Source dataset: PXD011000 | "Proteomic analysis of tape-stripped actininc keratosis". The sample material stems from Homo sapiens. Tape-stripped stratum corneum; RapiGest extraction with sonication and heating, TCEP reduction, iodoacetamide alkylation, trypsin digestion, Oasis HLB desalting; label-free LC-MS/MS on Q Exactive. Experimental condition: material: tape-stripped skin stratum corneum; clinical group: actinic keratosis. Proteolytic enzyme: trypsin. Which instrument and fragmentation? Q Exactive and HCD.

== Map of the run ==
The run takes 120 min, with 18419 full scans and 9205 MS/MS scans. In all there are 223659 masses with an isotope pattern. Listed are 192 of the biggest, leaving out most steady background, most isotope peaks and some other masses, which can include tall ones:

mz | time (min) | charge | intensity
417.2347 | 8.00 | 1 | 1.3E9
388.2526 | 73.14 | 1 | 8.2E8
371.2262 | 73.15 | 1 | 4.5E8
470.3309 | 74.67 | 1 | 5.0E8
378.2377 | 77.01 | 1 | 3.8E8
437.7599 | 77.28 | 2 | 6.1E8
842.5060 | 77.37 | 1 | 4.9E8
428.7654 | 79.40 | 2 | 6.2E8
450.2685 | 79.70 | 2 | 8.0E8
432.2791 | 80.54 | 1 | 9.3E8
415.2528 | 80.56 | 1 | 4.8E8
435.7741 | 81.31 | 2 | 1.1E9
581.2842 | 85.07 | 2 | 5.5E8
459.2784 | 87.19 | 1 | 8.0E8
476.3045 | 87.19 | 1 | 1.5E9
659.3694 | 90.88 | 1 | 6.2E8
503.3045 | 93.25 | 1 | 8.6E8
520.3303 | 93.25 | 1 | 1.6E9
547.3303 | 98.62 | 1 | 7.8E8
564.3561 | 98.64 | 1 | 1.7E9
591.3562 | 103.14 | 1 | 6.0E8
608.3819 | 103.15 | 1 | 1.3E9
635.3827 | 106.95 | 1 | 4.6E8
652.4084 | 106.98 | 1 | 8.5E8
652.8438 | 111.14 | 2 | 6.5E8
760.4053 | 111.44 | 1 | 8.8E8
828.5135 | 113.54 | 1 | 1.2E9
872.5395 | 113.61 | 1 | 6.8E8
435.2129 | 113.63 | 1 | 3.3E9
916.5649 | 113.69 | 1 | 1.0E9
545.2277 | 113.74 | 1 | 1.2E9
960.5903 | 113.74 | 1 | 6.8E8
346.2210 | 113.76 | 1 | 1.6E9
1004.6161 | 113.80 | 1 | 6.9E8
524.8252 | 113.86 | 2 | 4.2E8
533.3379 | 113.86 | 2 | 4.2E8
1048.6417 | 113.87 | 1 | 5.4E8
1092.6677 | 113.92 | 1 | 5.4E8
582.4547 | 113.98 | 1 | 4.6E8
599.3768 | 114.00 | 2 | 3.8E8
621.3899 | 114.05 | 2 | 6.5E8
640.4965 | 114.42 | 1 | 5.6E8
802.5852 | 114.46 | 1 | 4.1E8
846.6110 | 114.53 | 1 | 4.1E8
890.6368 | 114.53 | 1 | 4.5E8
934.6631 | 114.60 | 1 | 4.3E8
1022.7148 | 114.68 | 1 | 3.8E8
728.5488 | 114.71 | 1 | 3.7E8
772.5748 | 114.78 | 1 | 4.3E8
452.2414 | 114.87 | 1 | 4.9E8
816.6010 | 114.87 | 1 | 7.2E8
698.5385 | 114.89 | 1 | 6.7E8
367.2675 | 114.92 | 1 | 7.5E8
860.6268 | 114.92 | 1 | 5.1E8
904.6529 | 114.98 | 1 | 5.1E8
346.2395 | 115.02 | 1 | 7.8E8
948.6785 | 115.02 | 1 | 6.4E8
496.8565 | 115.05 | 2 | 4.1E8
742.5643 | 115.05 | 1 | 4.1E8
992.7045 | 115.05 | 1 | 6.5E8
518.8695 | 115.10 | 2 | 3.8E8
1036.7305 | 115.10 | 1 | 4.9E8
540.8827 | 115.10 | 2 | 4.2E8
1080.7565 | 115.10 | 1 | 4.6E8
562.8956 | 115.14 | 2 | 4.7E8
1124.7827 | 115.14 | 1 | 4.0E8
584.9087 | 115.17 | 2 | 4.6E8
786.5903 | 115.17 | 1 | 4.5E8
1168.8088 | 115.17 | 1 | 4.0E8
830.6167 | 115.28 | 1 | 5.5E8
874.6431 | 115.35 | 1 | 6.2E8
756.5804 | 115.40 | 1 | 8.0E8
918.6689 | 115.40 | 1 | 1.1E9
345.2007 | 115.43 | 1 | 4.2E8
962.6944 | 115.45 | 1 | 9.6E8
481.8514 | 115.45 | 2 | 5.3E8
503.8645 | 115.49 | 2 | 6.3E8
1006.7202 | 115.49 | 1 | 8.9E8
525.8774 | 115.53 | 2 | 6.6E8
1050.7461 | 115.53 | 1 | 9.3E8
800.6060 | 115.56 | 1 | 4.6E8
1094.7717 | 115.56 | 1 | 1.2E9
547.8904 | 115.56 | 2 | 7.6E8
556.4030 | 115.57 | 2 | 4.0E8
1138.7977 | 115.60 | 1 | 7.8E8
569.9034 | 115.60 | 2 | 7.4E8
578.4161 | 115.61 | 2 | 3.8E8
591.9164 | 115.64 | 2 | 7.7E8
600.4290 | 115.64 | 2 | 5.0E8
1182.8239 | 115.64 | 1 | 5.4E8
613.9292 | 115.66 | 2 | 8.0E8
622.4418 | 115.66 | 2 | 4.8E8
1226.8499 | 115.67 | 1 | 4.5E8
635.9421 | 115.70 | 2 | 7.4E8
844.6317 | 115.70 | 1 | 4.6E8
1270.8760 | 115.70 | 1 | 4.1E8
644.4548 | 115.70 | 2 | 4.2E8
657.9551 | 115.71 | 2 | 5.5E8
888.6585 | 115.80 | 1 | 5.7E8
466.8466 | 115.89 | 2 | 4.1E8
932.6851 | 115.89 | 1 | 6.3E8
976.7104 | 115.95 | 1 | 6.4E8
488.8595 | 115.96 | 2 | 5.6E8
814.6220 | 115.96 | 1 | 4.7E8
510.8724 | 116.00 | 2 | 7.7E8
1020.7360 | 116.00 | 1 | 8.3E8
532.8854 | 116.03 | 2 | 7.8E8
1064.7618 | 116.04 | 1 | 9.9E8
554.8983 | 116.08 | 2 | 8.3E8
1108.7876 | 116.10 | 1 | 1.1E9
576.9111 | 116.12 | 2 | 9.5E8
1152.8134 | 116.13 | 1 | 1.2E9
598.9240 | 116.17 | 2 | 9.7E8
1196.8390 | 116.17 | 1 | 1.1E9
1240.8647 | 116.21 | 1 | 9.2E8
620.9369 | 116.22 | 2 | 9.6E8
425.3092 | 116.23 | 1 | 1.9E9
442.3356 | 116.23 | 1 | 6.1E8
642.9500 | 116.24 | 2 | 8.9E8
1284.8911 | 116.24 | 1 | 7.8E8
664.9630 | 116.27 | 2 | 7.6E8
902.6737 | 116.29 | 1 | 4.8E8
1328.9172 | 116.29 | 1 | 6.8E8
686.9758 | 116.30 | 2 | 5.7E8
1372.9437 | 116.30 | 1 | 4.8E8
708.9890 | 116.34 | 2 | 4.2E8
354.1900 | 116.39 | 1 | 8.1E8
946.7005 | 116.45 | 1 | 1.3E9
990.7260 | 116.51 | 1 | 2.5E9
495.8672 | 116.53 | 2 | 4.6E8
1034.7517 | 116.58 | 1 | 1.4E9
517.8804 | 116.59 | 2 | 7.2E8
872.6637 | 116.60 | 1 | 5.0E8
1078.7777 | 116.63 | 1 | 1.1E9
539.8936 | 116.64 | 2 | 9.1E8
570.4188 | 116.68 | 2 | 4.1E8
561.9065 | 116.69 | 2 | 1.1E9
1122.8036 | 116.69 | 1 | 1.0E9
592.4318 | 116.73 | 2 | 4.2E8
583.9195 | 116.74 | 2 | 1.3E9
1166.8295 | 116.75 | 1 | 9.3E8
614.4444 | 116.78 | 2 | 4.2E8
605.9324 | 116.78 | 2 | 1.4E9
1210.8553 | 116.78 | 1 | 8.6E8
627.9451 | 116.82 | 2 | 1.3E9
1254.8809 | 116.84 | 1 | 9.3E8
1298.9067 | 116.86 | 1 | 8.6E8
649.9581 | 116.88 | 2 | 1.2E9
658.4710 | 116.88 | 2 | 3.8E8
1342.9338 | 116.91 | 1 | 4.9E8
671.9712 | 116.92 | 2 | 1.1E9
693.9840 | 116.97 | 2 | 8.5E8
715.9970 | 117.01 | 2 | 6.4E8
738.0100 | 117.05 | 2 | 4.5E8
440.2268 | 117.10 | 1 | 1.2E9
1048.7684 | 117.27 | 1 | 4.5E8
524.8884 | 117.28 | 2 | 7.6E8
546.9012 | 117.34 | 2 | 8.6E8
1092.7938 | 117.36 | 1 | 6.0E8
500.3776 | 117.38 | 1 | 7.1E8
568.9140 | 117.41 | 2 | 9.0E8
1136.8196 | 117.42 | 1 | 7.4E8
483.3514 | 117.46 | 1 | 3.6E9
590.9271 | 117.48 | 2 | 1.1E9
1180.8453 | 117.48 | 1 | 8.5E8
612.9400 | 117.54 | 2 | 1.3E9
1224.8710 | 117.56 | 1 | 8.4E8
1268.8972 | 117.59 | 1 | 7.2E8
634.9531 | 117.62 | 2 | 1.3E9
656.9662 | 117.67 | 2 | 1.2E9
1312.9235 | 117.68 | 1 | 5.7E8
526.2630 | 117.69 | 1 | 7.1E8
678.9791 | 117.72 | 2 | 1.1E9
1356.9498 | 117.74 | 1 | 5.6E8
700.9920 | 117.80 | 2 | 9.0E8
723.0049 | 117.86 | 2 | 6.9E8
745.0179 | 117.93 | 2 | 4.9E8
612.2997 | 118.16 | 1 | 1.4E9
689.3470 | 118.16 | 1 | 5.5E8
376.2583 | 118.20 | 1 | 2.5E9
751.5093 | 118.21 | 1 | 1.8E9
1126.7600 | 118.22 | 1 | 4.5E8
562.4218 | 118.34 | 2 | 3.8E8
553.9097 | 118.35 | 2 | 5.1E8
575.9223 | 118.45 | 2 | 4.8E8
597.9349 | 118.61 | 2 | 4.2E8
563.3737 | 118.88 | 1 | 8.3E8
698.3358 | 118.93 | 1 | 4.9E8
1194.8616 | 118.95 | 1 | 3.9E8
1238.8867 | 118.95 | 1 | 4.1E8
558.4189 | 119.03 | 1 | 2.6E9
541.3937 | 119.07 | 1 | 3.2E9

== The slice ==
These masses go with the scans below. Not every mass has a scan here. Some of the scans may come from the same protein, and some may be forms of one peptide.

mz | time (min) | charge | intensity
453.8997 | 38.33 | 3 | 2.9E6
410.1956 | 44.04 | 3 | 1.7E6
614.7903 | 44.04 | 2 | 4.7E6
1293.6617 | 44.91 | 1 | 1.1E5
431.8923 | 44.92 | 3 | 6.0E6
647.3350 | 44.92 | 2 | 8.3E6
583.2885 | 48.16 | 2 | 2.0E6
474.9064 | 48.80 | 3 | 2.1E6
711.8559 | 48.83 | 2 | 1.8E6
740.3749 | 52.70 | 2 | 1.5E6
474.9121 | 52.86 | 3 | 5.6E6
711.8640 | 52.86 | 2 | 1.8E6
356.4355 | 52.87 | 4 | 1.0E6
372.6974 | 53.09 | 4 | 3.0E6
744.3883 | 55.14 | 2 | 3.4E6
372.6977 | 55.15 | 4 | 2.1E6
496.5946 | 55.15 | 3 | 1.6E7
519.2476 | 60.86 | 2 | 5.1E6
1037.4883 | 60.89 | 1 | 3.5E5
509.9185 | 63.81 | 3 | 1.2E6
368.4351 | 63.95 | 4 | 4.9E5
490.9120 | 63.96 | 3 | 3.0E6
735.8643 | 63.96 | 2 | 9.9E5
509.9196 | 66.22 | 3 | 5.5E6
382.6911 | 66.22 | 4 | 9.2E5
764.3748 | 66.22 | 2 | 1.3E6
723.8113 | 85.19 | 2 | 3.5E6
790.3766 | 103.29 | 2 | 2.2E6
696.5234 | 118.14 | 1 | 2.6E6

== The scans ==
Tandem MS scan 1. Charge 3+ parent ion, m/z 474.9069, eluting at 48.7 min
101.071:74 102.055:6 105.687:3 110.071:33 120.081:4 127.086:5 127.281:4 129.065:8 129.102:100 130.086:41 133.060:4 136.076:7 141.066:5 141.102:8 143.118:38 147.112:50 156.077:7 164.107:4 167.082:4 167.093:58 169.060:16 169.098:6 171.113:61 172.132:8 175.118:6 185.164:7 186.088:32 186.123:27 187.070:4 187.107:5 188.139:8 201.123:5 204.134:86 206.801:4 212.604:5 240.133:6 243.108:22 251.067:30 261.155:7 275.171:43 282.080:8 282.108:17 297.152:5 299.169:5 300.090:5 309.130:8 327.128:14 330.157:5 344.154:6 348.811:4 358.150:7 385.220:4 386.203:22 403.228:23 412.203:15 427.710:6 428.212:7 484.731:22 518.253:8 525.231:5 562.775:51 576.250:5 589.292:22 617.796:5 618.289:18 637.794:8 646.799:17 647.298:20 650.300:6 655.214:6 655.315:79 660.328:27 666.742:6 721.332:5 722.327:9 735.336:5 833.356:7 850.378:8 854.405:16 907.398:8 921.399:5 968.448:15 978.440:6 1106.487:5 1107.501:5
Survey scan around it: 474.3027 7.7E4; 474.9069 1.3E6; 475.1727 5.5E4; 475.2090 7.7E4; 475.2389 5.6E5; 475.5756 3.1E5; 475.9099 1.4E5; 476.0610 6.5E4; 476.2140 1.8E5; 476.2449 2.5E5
First choice: LGQGVNH(cam)AADQAGK (prob. 0.90)
From: Suprabasin (SBSN, Q6UWP8)
Interpreted peaks: 147.112 y1; 204.134 y2; 275.171 y3; 403.228 y4; 518.253 y5; 589.292 y6; 660.328 y7; 854.405 y8; 427.710 y8²⁺; 968.448 y9; 484.731 y9²⁺; 562.775 y11²⁺; 655.315 y13²⁺; 171.113 b2; 299.169 b3; 129.102 y1-H2O; 130.086 y1-NH3; 186.123 y2-H2O; 187.107 y2-NH3; 385.220 y4-H2O; 386.203 y4-NH3; 1107.501 y11-NH3; 617.796 y12-H2O²⁺; 618.289 y12-NH3²⁺; 646.799 y13-NH3²⁺; 143.118 a2; 129.065 int(AG); 186.088 int(GQ); 187.070 int(AD); 243.108 int(GQG); 309.130 int(NH(cam)); 101.071 immonium Q; 110.071 immonium H; 647.298 y13-NH3²⁺+i

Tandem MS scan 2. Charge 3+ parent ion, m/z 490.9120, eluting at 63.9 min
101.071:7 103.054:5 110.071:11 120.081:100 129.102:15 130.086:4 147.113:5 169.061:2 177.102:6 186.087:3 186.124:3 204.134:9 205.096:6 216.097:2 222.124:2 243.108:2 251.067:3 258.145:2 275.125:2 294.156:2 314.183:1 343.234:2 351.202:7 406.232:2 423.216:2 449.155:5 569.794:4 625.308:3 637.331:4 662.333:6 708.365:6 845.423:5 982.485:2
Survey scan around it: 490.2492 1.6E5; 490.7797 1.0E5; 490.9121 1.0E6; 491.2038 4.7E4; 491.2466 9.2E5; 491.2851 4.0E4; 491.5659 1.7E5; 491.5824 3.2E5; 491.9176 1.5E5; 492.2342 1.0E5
First choice: FGQGVHHAASQFGK (prob. 0.99)
From: Suprabasin (SBSN, Q6UWP8)
Interpreted peaks: 147.113 y1; 204.134 y2; 351.202 y3; 637.331 y6; 708.365 y7; 845.423 y8; 423.216 y8²⁺; 982.485 y9; 569.794 y11²⁺; 662.333 y13²⁺; 205.096 b2; 129.102 y1-H2O; 130.086 y1-NH3; 186.124 y2-H2O; 177.102 a2; 186.087 int(GQ); 216.097 int(SQ); 243.108 int(GQG); 275.125 int(HH); 294.156 int(GVH); 101.071 immonium Q; 110.071 immonium H; 120.081 immonium F

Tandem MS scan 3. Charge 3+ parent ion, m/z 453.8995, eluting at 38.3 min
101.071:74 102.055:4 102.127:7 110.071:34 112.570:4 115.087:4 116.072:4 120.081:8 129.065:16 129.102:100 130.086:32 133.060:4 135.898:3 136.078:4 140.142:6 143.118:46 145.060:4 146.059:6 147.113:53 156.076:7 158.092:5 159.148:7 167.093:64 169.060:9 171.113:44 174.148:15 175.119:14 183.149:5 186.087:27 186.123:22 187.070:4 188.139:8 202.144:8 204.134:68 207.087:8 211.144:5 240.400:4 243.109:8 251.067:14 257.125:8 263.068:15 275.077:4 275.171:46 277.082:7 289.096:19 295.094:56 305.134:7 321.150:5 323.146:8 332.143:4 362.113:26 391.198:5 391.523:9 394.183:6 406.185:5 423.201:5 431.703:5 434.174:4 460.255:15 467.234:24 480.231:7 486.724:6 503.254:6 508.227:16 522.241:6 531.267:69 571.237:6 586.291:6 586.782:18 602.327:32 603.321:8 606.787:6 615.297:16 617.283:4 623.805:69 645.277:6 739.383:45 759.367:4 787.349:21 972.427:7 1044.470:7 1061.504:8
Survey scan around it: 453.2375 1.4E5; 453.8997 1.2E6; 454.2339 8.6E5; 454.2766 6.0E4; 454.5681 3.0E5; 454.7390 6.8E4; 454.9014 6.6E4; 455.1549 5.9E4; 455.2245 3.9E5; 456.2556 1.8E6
First choice: LGQGAH(cam)HAAGQAGK (prob. 0.75)
From: Suprabasin (SBSN, Q6UWP8), if the peptide is right
Interpreted peaks: 147.113 y1; 204.134 y2; 275.171 y3; 460.255 y5; 602.327 y7; 739.383 y8; 467.234 y9²⁺; 531.267 y11²⁺; 623.805 y13²⁺; 171.113 b2; 129.102 y1-H2O; 130.086 y1-NH3; 186.123 y2-H2O; 586.782 y12-NH3²⁺; 615.297 y13-NH3²⁺; 143.118 a2; 129.065 int(GA); 158.092 int(GQ-CO); 186.087 int(GQ); 243.109 int(GQG); 257.125 int(QGA); 323.146 int(GAH(cam)); 101.071 immonium Q; 110.071 immonium H

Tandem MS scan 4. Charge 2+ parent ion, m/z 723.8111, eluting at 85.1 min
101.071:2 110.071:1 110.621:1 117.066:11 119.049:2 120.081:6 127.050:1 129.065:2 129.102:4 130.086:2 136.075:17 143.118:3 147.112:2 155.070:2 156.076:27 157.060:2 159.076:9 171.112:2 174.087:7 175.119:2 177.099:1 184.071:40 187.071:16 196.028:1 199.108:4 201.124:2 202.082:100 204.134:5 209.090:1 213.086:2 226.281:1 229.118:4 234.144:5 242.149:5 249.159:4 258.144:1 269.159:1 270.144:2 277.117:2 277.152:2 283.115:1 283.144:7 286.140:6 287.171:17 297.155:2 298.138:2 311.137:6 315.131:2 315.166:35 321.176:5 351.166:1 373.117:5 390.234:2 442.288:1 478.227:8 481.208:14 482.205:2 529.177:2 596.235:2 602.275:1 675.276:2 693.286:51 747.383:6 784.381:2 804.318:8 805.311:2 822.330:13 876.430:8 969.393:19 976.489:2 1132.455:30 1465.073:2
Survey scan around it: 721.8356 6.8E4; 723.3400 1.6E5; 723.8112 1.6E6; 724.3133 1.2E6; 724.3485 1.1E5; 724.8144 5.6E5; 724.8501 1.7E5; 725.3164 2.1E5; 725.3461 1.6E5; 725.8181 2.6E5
First choice: (cam)-SGIYFEPDC(cam)SSK (prob. 0.75)
From: Cathepsin L2 (CTSV, O60911), if the peptide is right
Interpreted peaks: 147.112 y1; 234.144 y2; 321.176 y3; 481.208 y4; 596.235 y5; 693.286 y6; 822.330 y7; 969.393 y8; 1132.455 y9; 202.082 b2; 315.166 b3; 478.227 b4; 129.102 y1-H2O; 130.086 y1-NH3; 675.276 y6-H2O; 804.318 y7-H2O; 805.311 y7-NH3; 184.071 b2-H2O; 297.155 b3-H2O; 117.066 a1; 174.087 a2; 287.171 a3; 143.118 int(GI-CO); 171.112 int(GI); 213.086 int(PD); 249.159 int(IY-CO); 277.117 int(FE); 277.152 int(IY); 283.144 int(YF-CO); 311.137 int(YF); 373.117 int(PDC(cam)); 120.081 immonium F; 136.075 immonium Y

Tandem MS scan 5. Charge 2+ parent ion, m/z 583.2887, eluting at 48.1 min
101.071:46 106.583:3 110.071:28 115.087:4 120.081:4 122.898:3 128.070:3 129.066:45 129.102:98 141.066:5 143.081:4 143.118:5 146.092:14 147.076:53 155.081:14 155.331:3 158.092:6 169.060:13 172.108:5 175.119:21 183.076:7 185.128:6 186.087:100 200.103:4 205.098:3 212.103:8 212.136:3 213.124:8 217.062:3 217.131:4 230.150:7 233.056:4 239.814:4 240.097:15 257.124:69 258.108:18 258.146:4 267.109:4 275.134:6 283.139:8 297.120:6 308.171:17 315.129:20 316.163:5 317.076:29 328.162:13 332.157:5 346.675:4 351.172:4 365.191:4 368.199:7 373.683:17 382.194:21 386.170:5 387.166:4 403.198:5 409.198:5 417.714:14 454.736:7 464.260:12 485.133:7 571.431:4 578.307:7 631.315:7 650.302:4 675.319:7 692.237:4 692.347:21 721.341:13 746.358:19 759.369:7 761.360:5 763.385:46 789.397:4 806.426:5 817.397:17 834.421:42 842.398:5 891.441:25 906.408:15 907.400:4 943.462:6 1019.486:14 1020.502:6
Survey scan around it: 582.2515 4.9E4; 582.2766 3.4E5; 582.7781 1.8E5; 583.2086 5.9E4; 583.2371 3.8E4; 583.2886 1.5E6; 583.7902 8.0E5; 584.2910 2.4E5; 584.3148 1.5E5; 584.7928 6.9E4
First choice: LGHGVNNAAGQAG (prob. 0.99)
From: a variant or close relative of Suprabasin (SBSN, Q6UWP8)
Interpreted peaks: 147.076 y2; 275.134 y3; 332.157 y4; 403.198 y5; 308.171 b3; 365.191 b4; 464.260 b5; 578.307 b6; 692.347 b7; 346.675 b7²⁺; 763.385 b8; 382.194 b8²⁺; 834.421 b9; 417.714 b9²⁺; 891.441 b10; 129.066 y2-H2O; 257.124 y3-H2O; 258.108 y3-NH3; 315.129 y4-NH3; 386.170 y5-NH3; 675.319 b7-NH3; 746.358 b8-NH3; 373.683 b8-NH3²⁺; 817.397 b9-NH3; 409.198 b9-NH3²⁺; 143.118 a2; 806.426 a9; 200.103 int(AAG); 328.162 int(VNN); 101.071 immonium Q; 110.071 immonium H

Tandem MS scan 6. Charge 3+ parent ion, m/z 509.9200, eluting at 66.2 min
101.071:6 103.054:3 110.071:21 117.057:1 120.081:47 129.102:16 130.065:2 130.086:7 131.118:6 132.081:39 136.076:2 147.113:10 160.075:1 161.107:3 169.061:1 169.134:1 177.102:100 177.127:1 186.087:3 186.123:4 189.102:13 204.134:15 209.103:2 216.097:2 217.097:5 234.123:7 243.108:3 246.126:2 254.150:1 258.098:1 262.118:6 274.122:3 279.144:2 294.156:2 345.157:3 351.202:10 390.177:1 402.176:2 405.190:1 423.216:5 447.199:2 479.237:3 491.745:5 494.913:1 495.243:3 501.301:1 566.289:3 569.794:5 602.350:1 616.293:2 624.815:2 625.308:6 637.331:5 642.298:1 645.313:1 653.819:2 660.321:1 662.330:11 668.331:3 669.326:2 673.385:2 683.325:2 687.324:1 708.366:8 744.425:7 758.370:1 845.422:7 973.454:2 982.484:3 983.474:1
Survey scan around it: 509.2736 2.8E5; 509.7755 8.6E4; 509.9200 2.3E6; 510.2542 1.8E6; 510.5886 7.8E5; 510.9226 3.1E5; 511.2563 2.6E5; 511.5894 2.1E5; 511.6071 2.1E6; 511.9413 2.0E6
Against scan 2, the neutral mass is about 57.02 Da heavier. Shared peaks include scan 2's y3, y6, y7, y8, y8²⁺, y9, y11²⁺ and y13²⁺. Shifted by that mass: that scan's b2 to 262.118.
First choice: (cam)-FGQGVHHAASQFGK (prob. 0.85)
From: Suprabasin (SBSN, Q6UWP8)
Interpreted peaks: 147.113 y1; 204.134 y2; 351.202 y3; 566.289 y5; 637.331 y6; 708.366 y7; 845.422 y8; 423.216 y8²⁺; 982.484 y9; 491.745 y9²⁺; 569.794 y11²⁺; 662.330 y13²⁺; 262.118 b2; 390.177 b3; 447.199 b4; 683.325 b6; 129.102 y1-H2O; 130.086 y1-NH3; 186.123 y2-H2O; 624.815 y12-H2O²⁺; 625.308 y12-NH3²⁺; 177.102 a1; 234.123 a2; 186.087 int(GQ); 209.103 int(HA); 216.097 int(SQ); 243.108 int(GQG); 294.156 int(GVH); 101.071 immonium Q; 110.071 immonium H; 120.081 immonium F

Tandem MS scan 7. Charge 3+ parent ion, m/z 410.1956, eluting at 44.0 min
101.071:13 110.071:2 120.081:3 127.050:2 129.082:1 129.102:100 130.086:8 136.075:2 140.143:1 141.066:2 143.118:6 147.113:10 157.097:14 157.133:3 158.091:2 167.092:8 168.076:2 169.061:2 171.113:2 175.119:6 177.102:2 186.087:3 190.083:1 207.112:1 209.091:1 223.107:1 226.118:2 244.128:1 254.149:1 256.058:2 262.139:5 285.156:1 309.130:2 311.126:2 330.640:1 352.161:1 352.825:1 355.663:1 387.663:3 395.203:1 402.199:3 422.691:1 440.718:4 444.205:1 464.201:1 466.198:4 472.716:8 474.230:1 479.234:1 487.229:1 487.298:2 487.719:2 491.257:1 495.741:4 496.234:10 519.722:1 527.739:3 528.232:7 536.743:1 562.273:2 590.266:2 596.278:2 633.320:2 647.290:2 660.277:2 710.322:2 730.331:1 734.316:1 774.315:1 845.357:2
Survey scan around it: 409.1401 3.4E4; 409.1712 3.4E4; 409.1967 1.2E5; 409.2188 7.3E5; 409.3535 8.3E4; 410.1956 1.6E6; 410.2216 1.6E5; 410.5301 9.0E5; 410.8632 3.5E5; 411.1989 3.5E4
First choice: GVQGLNH(cam)GM(ox)DK (prob. 0.75)
From: Suprabasin (SBSN, Q6UWP8), if the peptide is right
Interpreted peaks: 147.113 y1; 262.139 y2; 466.198 y4; 660.277 y5; 330.640 y5²⁺; 774.315 y6; 387.663 y6²⁺; 444.205 y7²⁺; 472.716 y8²⁺; 536.743 y9²⁺; 157.097 b2; 285.156 b3; 130.086 y1-NH3; 244.128 y2-H2O; 402.199 y4-CH4SO; 596.278 y5-CH4SO; 710.322 y6-CH4SO; 355.663 y6-CH4SO²⁺; 440.718 y8-CH4SO²⁺; 464.201 y8-NH3²⁺; 527.739 y9-H2O²⁺; 528.232 y9-NH3²⁺; 129.102 a2; 143.118 int(GL-CO); 158.091 int(QG-CO); 171.113 int(GL); 186.087 int(QG); 309.130 int(NH(cam)); 479.234 int(GLNH(cam)); 101.071 immonium Q; 110.071 immonium H

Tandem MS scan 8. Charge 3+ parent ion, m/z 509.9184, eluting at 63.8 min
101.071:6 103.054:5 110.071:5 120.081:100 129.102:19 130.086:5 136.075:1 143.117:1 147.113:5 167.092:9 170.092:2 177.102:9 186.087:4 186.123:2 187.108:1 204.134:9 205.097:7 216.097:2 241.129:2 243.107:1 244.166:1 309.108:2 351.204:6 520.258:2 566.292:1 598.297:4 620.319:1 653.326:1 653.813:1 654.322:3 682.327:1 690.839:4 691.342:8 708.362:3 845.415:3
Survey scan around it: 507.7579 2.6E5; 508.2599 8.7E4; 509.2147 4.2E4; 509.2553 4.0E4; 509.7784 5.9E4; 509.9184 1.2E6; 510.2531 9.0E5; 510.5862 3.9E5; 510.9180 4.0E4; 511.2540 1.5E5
Same precursor as scan 6, but 2 min earlier. A modification may sit on another residue here, which would move the fragments between the two sites. The peaks in common include that scan's y1, y2, y3, y5, y7 and y8.
First choice: FGQGVH(cam)HAASQFGK (prob. 0.65); else FGQGVHH(cam)AASQFGK (prob. 0.10)
These differ only in where the modification sits.
From: Suprabasin (SBSN, Q6UWP8), if the peptide is right
Interpreted peaks for the leading candidate: 147.113 y1; 204.134 y2; 351.204 y3; 566.292 y5; 708.362 y7; 845.415 y8; 520.258 y9²⁺; 598.297 y11²⁺; 690.839 y13²⁺; 205.097 b2; 129.102 y1-H2O; 130.086 y1-NH3; 186.123 y2-H2O; 187.108 y2-NH3; 691.342 y7-NH3; 653.326 y12-H2O²⁺; 653.813 b12-H2O²⁺; 682.327 b13-H2O²⁺; 177.102 a2; 186.087 int(GQ); 216.097 int(SQ); 243.107 int(GQG); 101.071 immonium Q; 110.071 immonium H; 120.081 immonium F

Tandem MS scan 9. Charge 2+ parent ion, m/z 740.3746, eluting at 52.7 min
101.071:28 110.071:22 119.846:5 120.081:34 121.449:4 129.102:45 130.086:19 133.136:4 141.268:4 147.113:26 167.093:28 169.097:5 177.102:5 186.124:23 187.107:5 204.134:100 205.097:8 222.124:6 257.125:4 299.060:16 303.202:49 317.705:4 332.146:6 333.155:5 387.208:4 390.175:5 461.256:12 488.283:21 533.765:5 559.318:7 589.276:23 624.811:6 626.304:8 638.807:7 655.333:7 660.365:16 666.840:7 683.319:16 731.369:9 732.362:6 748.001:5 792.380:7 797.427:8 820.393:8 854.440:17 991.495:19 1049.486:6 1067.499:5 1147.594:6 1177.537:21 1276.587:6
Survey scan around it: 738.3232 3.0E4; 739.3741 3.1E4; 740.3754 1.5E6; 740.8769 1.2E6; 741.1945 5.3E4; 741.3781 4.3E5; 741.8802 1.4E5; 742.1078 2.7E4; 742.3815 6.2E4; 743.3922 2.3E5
First choice: FGQGVHH(cam)TAGQVGK (prob. 0.60); else FGQGVH(cam)HTAGQVGK (prob. 0.15)
These differ only in where the modification sits.
From: Suprabasin (SBSN, Q6UWP8), if the peptide is right
Interpreted peaks for the leading candidate: 147.113 y1; 204.134 y2; 303.202 y3; 488.283 y5; 559.318 y6; 660.365 y7; 854.440 y8; 991.495 y9; 1147.594 y11; 666.840 y13²⁺; 205.097 b2; 333.155 b3; 390.175 b4; 626.304 b6; 820.393 b7; 1049.486 b10; 1177.537 b11; 589.276 b11²⁺; 638.807 b12²⁺; 129.102 y1-H2O; 130.086 y1-NH3; 186.124 y2-H2O; 187.107 y2-NH3; 177.102 a2; 731.369 parent-H2O²⁺; 257.125 int(AGQ); 332.146 int(HH(cam)); 101.071 immonium Q; 110.071 immonium H; 120.081 immonium F

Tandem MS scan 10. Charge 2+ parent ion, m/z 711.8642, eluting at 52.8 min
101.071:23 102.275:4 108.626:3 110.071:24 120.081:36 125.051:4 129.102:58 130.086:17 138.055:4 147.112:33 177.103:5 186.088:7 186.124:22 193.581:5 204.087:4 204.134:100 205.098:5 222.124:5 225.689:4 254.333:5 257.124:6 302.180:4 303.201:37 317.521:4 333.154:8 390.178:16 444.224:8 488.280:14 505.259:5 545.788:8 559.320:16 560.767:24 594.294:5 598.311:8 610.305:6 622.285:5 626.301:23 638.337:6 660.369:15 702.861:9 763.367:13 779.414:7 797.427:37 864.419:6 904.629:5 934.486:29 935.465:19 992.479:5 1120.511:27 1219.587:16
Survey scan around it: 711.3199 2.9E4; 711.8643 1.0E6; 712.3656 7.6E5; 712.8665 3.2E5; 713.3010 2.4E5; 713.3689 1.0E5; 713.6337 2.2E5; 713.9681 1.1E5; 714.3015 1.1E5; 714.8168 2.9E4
First choice: FGQGVHHTAGQVGK (prob. 0.99)
From: Suprabasin (SBSN, Q6UWP8)
Interpreted peaks: 147.112 y1; 204.134 y2; 303.201 y3; 488.280 y5; 559.320 y6; 660.369 y7; 797.427 y8; 934.486 y9; 545.788 y11²⁺; 638.337 y13²⁺; 205.098 b2; 333.154 b3; 390.178 b4; 626.301 b6; 763.367 b7; 864.419 b8; 935.465 b9; 992.479 b10; 1120.511 b11; 560.767 b11²⁺; 1219.587 b12; 610.305 b12²⁺; 129.102 y1-H2O; 130.086 y1-NH3; 186.124 y2-H2O; 779.414 y8-H2O; 177.103 a2; 598.311 a6; 702.861 parent-H2O²⁺; 186.088 int(GQ); 257.124 int(AGQ); 101.071 immonium Q; 110.071 immonium H; 120.081 immonium F

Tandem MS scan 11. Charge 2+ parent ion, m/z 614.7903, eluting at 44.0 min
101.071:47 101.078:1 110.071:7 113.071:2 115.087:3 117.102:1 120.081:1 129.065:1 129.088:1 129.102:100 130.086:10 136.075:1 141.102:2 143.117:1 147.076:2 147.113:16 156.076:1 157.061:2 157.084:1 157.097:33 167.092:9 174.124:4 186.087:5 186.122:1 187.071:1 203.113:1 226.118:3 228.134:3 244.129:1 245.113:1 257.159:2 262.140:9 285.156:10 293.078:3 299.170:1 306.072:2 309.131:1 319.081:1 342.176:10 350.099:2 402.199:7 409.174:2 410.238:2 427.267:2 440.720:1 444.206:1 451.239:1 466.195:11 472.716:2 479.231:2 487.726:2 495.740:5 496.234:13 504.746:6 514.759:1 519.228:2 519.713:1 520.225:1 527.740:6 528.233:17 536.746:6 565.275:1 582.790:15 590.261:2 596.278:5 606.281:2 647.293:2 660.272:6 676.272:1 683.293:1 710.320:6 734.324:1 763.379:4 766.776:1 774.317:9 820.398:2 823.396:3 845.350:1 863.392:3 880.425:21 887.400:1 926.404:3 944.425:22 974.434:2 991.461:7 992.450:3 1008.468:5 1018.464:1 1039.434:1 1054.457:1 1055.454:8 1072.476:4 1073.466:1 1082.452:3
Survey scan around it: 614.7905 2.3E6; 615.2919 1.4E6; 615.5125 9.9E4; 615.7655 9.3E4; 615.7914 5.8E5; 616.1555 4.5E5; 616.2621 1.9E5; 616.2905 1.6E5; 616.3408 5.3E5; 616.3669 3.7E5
First choice: GVQGLNH(cam)GM(ox)DK (prob. 0.90)
From: Suprabasin (SBSN, Q6UWP8)
Interpreted peaks: 147.113 y1; 262.140 y2; 409.174 y3; 466.195 y4; 660.272 y5; 774.317 y6; 887.400 y7; 444.206 y7²⁺; 944.425 y8; 472.716 y8²⁺; 1072.476 y9; 536.746 y9²⁺; 157.097 b2; 285.156 b3; 342.176 b4; 763.379 b7; 820.398 b8; 1082.452 b10; 130.086 y1-NH3; 244.129 y2-H2O; 245.113 y2-NH3; 596.278 y5-CH4SO; 710.320 y6-CH4SO; 880.425 y8-CH4SO; 926.404 y8-H2O; 1054.457 y9-H2O; 1055.454 y9-NH3; 504.746 y9-CH4SO²⁺; 527.740 y9-H2O²⁺; 528.233 y9-NH3²⁺; 402.199 b8-NH3²⁺; 1018.464 b10-CH4SO; 129.102 a2; 257.159 a3; 582.790 parent-CH4SO²⁺; 606.281 parent-NH3²⁺; 186.087 int(QG); 228.134 int(VQ); 299.170 int(QGL); 309.131 int(NH(cam)); 101.071 immonium Q; 110.071 immonium H

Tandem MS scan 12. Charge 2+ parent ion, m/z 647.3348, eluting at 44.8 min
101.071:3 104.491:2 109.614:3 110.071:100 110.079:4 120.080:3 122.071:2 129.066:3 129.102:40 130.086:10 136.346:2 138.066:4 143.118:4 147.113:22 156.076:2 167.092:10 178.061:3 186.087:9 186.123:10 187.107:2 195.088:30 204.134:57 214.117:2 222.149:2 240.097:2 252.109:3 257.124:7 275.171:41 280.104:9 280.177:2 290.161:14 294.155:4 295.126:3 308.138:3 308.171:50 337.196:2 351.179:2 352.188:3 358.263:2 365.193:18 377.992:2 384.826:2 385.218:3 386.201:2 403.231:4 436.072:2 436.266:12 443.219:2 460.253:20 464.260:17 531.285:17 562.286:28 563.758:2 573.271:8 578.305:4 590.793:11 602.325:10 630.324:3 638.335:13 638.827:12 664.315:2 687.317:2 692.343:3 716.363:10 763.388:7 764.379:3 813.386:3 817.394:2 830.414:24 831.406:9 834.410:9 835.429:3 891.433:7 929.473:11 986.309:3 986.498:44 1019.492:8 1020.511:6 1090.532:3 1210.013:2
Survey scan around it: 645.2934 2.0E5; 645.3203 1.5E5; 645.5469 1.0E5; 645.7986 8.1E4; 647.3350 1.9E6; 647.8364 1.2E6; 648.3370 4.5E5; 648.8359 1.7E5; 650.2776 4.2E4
Against scan 5, this peptide measures about 128.09 Da heavier. The peaks in common include that scan's b3, b4, b5, b6, b7, b8, b9 and b10. Shifted by that mass: that scan's y2 to 275.171 (y3 here), y3 to 403.231 (y4 here), y4 to 460.253 (y5 here), y5 to 531.285 (y6 here).
First choice: LGHGVNNAAGQAGK (prob. 0.99)
From: a variant or close relative of Suprabasin (SBSN, Q6UWP8)
Interpreted peaks: 147.113 y1; 204.134 y2; 275.171 y3; 403.231 y4; 460.253 y5; 531.285 y6; 602.325 y7; 716.363 y8; 830.414 y9; 929.473 y10; 986.498 y11; 562.286 y12²⁺; 590.793 y13²⁺; 308.171 b3; 365.193 b4; 464.260 b5; 578.305 b6; 692.343 b7; 763.388 b8; 834.410 b9; 891.433 b10; 1019.492 b11; 1090.532 b12; 129.102 y1-H2O; 130.086 y1-NH3; 186.123 y2-H2O; 187.107 y2-NH3; 385.218 y4-H2O; 386.201 y4-NH3; 443.219 y5-NH3; 813.386 y9-NH3; 290.161 b3-H2O; 817.394 b9-NH3; 143.118 a2; 280.177 a3; 337.196 a4; 436.266 a5; 638.335 parent-H2O²⁺; 638.827 parent-NH3²⁺; 129.066 int(AG); 167.092 int(GH-CO); 186.087 int(NA); 195.088 int(GH); 214.117 int(VN); 252.109 int(GHG); 257.124 int(NAA); 294.155 int(HGV); 351.179 int(GHGV); 101.071 immonium Q; 110.071 immonium H

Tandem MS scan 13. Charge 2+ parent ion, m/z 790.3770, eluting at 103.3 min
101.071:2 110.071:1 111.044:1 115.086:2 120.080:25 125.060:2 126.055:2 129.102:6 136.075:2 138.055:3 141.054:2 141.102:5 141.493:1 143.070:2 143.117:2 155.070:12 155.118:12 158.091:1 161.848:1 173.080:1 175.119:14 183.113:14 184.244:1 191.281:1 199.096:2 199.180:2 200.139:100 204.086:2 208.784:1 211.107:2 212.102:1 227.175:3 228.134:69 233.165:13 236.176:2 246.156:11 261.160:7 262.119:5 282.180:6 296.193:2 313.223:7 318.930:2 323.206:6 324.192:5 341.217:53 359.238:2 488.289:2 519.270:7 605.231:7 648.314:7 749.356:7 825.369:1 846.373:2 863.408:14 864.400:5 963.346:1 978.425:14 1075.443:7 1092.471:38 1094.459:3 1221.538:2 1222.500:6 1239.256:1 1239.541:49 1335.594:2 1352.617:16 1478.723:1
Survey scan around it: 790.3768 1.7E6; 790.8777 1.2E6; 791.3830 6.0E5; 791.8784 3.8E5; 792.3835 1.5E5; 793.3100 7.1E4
First choice: NLLFNDNTEC(cam)LAR (prob. 0.99)
From: Lactotransferrin (LTF, P02788)
Interpreted peaks: 175.119 y1; 246.156 y2; 359.238 y3; 519.270 y4; 648.314 y5; 749.356 y6; 863.408 y7; 978.425 y8; 1092.471 y9; 1239.541 y10; 1352.617 y11; 228.134 b2; 341.217 b3; 488.289 b4; 1221.538 b10; 158.091 y1-NH3; 846.373 y7-NH3; 1075.443 y9-NH3; 1222.500 y10-NH3; 1335.594 y11-NH3; 211.107 b2-NH3; 323.206 b3-H2O; 324.192 b3-NH3; 200.139 a2; 313.223 a3; 199.180 int(LL-CO); 227.175 int(LL); 233.165 int(LF-CO); 261.160 int(LF); 262.119 int(FN); 120.080 immonium F

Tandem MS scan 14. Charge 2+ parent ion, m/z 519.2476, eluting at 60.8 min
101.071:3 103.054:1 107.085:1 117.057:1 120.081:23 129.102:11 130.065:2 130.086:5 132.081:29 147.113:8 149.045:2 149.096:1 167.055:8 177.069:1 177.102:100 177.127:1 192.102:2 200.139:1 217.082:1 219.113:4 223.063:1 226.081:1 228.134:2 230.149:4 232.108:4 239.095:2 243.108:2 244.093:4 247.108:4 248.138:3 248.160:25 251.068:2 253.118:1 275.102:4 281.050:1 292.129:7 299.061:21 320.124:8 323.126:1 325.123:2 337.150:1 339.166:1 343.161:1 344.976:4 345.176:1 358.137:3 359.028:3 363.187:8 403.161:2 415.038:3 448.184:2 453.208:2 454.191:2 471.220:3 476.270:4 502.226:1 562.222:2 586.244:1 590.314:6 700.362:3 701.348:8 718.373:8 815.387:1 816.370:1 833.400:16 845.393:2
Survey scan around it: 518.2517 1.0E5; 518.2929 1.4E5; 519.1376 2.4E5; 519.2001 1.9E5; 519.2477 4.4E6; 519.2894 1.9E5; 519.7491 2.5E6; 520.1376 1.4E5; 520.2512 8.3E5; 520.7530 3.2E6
First choice: (cam)-FDQNLDTK (prob. 0.85)
From: Cathepsin L2 (CTSV, O60911)
Interpreted peaks: 147.113 y1; 248.160 y2; 363.187 y3; 476.270 y4; 590.314 y5; 718.373 y6; 833.400 y7; 320.124 b2; 448.184 b3; 562.222 b4; 129.102 y1-H2O; 130.086 y1-NH3; 230.149 y2-H2O; 345.176 y3-H2O; 700.362 y6-H2O; 701.348 y6-NH3; 815.387 y7-H2O; 816.370 y7-NH3; 177.102 a1; 292.129 a2; 200.139 int(NL-CO); 217.082 int(DT); 228.134 int(NL); 243.108 int(QN); 244.093 int(DQ); 343.161 int(NLD); 358.137 int(DQN); 471.220 int(DQNL); 101.071 immonium Q; 120.081 immonium F

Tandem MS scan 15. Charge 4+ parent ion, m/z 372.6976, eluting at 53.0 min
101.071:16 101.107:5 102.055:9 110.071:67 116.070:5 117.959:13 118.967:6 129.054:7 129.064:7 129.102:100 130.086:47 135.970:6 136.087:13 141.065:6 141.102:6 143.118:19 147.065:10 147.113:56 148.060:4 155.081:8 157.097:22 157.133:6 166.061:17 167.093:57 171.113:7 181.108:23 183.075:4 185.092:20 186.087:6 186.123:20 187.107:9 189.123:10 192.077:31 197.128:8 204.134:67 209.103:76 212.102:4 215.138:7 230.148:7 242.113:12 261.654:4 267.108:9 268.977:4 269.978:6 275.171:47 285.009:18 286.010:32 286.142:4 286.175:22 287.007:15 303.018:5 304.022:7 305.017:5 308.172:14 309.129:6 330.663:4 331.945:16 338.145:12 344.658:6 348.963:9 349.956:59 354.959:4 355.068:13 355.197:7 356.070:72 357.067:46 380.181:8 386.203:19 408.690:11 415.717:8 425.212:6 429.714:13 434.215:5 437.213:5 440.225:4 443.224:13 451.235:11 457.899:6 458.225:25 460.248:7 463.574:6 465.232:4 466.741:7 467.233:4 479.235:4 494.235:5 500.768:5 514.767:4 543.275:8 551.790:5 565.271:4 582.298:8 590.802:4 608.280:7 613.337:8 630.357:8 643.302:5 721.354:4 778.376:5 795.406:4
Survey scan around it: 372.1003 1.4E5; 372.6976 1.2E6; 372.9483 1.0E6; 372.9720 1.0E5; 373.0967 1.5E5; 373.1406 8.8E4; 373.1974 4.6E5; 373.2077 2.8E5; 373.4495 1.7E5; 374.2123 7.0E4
First choice: VAHEINH(cam)GIGQAGK (prob. 0.35); else (cam)-VAHEINHGIGQAGK (prob. 0.20); else VAHE(cam)INHGIGQAGK (prob. 0.15)
These differ only in where the modification sits.
From: Suprabasin (SBSN, Q6UWP8), if the peptide is right
Interpreted peaks for the leading candidate: 147.113 y1; 204.134 y2; 275.171 y3; 460.248 y5; 630.357 y7; 590.802 y11²⁺; 463.574 y13³⁺; 171.113 b2; 308.172 b3; 437.213 b4; 429.714 b7²⁺; 458.225 b8²⁺; 514.767 b9²⁺; 543.275 b10²⁺; 129.102 y1-H2O; 130.086 y1-NH3; 186.123 y2-H2O; 187.107 y2-NH3; 386.203 y4-NH3; 443.224 y5-NH3; 582.298 y11-NH3²⁺; 143.118 a2; 338.145 int(AHE); 479.235 int(INH(cam)G); 494.235 int(HEIN); 101.071 immonium Q; 101.107 immonium K; 102.055 immonium E; 110.071 immonium H

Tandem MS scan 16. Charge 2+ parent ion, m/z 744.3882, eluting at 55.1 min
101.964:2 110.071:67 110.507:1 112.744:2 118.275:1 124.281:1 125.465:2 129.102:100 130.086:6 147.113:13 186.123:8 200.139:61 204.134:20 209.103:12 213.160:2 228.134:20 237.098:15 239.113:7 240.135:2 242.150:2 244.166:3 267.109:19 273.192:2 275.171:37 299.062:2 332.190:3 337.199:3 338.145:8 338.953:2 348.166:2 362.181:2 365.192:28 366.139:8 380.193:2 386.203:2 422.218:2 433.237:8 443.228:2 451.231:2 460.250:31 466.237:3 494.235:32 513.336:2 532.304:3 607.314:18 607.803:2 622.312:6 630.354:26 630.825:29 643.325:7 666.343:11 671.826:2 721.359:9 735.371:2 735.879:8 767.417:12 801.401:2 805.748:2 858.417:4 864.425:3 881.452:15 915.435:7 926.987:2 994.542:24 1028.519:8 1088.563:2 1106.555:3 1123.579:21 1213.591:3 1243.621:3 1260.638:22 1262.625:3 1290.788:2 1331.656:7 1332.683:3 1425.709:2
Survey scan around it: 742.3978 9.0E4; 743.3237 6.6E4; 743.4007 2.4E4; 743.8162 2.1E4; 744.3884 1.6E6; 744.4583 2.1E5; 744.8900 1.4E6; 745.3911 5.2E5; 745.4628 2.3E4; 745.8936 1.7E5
First choice: (cam)-VAHEINHGIGQAGK (prob. 0.90)
From: Suprabasin (SBSN, Q6UWP8)
Interpreted peaks: 147.113 y1; 204.134 y2; 275.171 y3; 460.250 y5; 630.354 y7; 767.417 y8; 881.452 y9; 994.542 y10; 1123.579 y11; 1260.638 y12; 630.825 y12²⁺; 1331.656 y13; 666.343 y13²⁺; 228.134 b2; 365.192 b3; 494.235 b4; 607.314 b5; 721.359 b6; 858.417 b7; 915.435 b8; 1028.519 b9; 1213.591 b11; 130.086 y1-NH3; 186.123 y2-H2O; 386.203 y4-NH3; 443.228 y5-NH3; 864.425 y9-NH3; 1106.555 y11-NH3; 1243.621 y12-NH3; 622.312 y12-NH3²⁺; 129.102 a1; 200.139 a2; 337.199 a3; 466.237 a4; 735.371 parent-H2O²⁺; 735.879 parent-NH3²⁺; 209.103 int(AH); 239.113 int(HE-CO); 267.109 int(HE); 338.145 int(AHE); 362.181 int(HEI-H2O); 380.193 int(HEI); 451.231 int(AHEI); 110.071 immonium H

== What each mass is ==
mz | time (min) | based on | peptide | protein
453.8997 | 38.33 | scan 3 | LGQGAH(cam)HAAGQAGK (uncertain) | SBSN, if the peptide is right
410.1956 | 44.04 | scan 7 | GVQGLNH(cam)GM(ox)DK (uncertain) | SBSN, if the peptide is right
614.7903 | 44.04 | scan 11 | GVQGLNH(cam)GM(ox)DK | SBSN
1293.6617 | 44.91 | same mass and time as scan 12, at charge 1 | LGHGVNNAAGQAGK | a variant or close relative of SBSN
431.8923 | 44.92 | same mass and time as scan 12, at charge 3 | LGHGVNNAAGQAGK | a variant or close relative of SBSN
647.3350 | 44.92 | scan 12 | LGHGVNNAAGQAGK | a variant or close relative of SBSN
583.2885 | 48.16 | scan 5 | LGHGVNNAAGQAG | a variant or close relative of SBSN
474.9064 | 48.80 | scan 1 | LGQGVNH(cam)AADQAGK | SBSN
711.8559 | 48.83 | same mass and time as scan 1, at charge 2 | LGQGVNH(cam)AADQAGK | SBSN
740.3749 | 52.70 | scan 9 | FGQGVHH(cam)TAGQVGK (uncertain) | SBSN, if the peptide is right
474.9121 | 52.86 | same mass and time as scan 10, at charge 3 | FGQGVHHTAGQVGK | SBSN
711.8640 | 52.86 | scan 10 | FGQGVHHTAGQVGK | SBSN
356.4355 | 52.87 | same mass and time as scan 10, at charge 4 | FGQGVHHTAGQVGK | SBSN
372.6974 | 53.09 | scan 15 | VAHEINH(cam)GIGQAGK (only a guess) | SBSN, if the peptide is right
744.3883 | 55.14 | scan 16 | (cam)-VAHEINHGIGQAGK | SBSN
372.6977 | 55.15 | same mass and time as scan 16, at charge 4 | (cam)-VAHEINHGIGQAGK | SBSN
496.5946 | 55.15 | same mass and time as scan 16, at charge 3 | (cam)-VAHEINHGIGQAGK | SBSN
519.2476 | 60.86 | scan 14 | (cam)-FDQNLDTK | CTSV
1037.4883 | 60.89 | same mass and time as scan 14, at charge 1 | (cam)-FDQNLDTK | CTSV
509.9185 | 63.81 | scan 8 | FGQGVH(cam)HAASQFGK (uncertain) | SBSN, if the peptide is right
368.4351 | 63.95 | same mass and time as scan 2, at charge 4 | FGQGVHHAASQFGK | SBSN
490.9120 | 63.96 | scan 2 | FGQGVHHAASQFGK | SBSN
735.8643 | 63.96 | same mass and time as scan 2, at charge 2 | FGQGVHHAASQFGK | SBSN
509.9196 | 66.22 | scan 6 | (cam)-FGQGVHHAASQFGK | SBSN
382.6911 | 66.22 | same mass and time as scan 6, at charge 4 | (cam)-FGQGVHHAASQFGK | SBSN
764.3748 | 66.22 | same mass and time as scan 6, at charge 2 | (cam)-FGQGVHHAASQFGK | SBSN
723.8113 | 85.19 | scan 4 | (cam)-SGIYFEPDC(cam)SSK (uncertain) | CTSV, if the peptide is right
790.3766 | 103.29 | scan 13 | NLLFNDNTEC(cam)LAR | LTF
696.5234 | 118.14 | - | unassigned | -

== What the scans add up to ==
- Scans 1, 2, 5, 6, 10, 11, 12 and 16: 7 peptides of Suprabasin (SBSN, Q6UWP8) or of its close relatives. Scans 3, 7, 8, 9 and 15 may belong here too.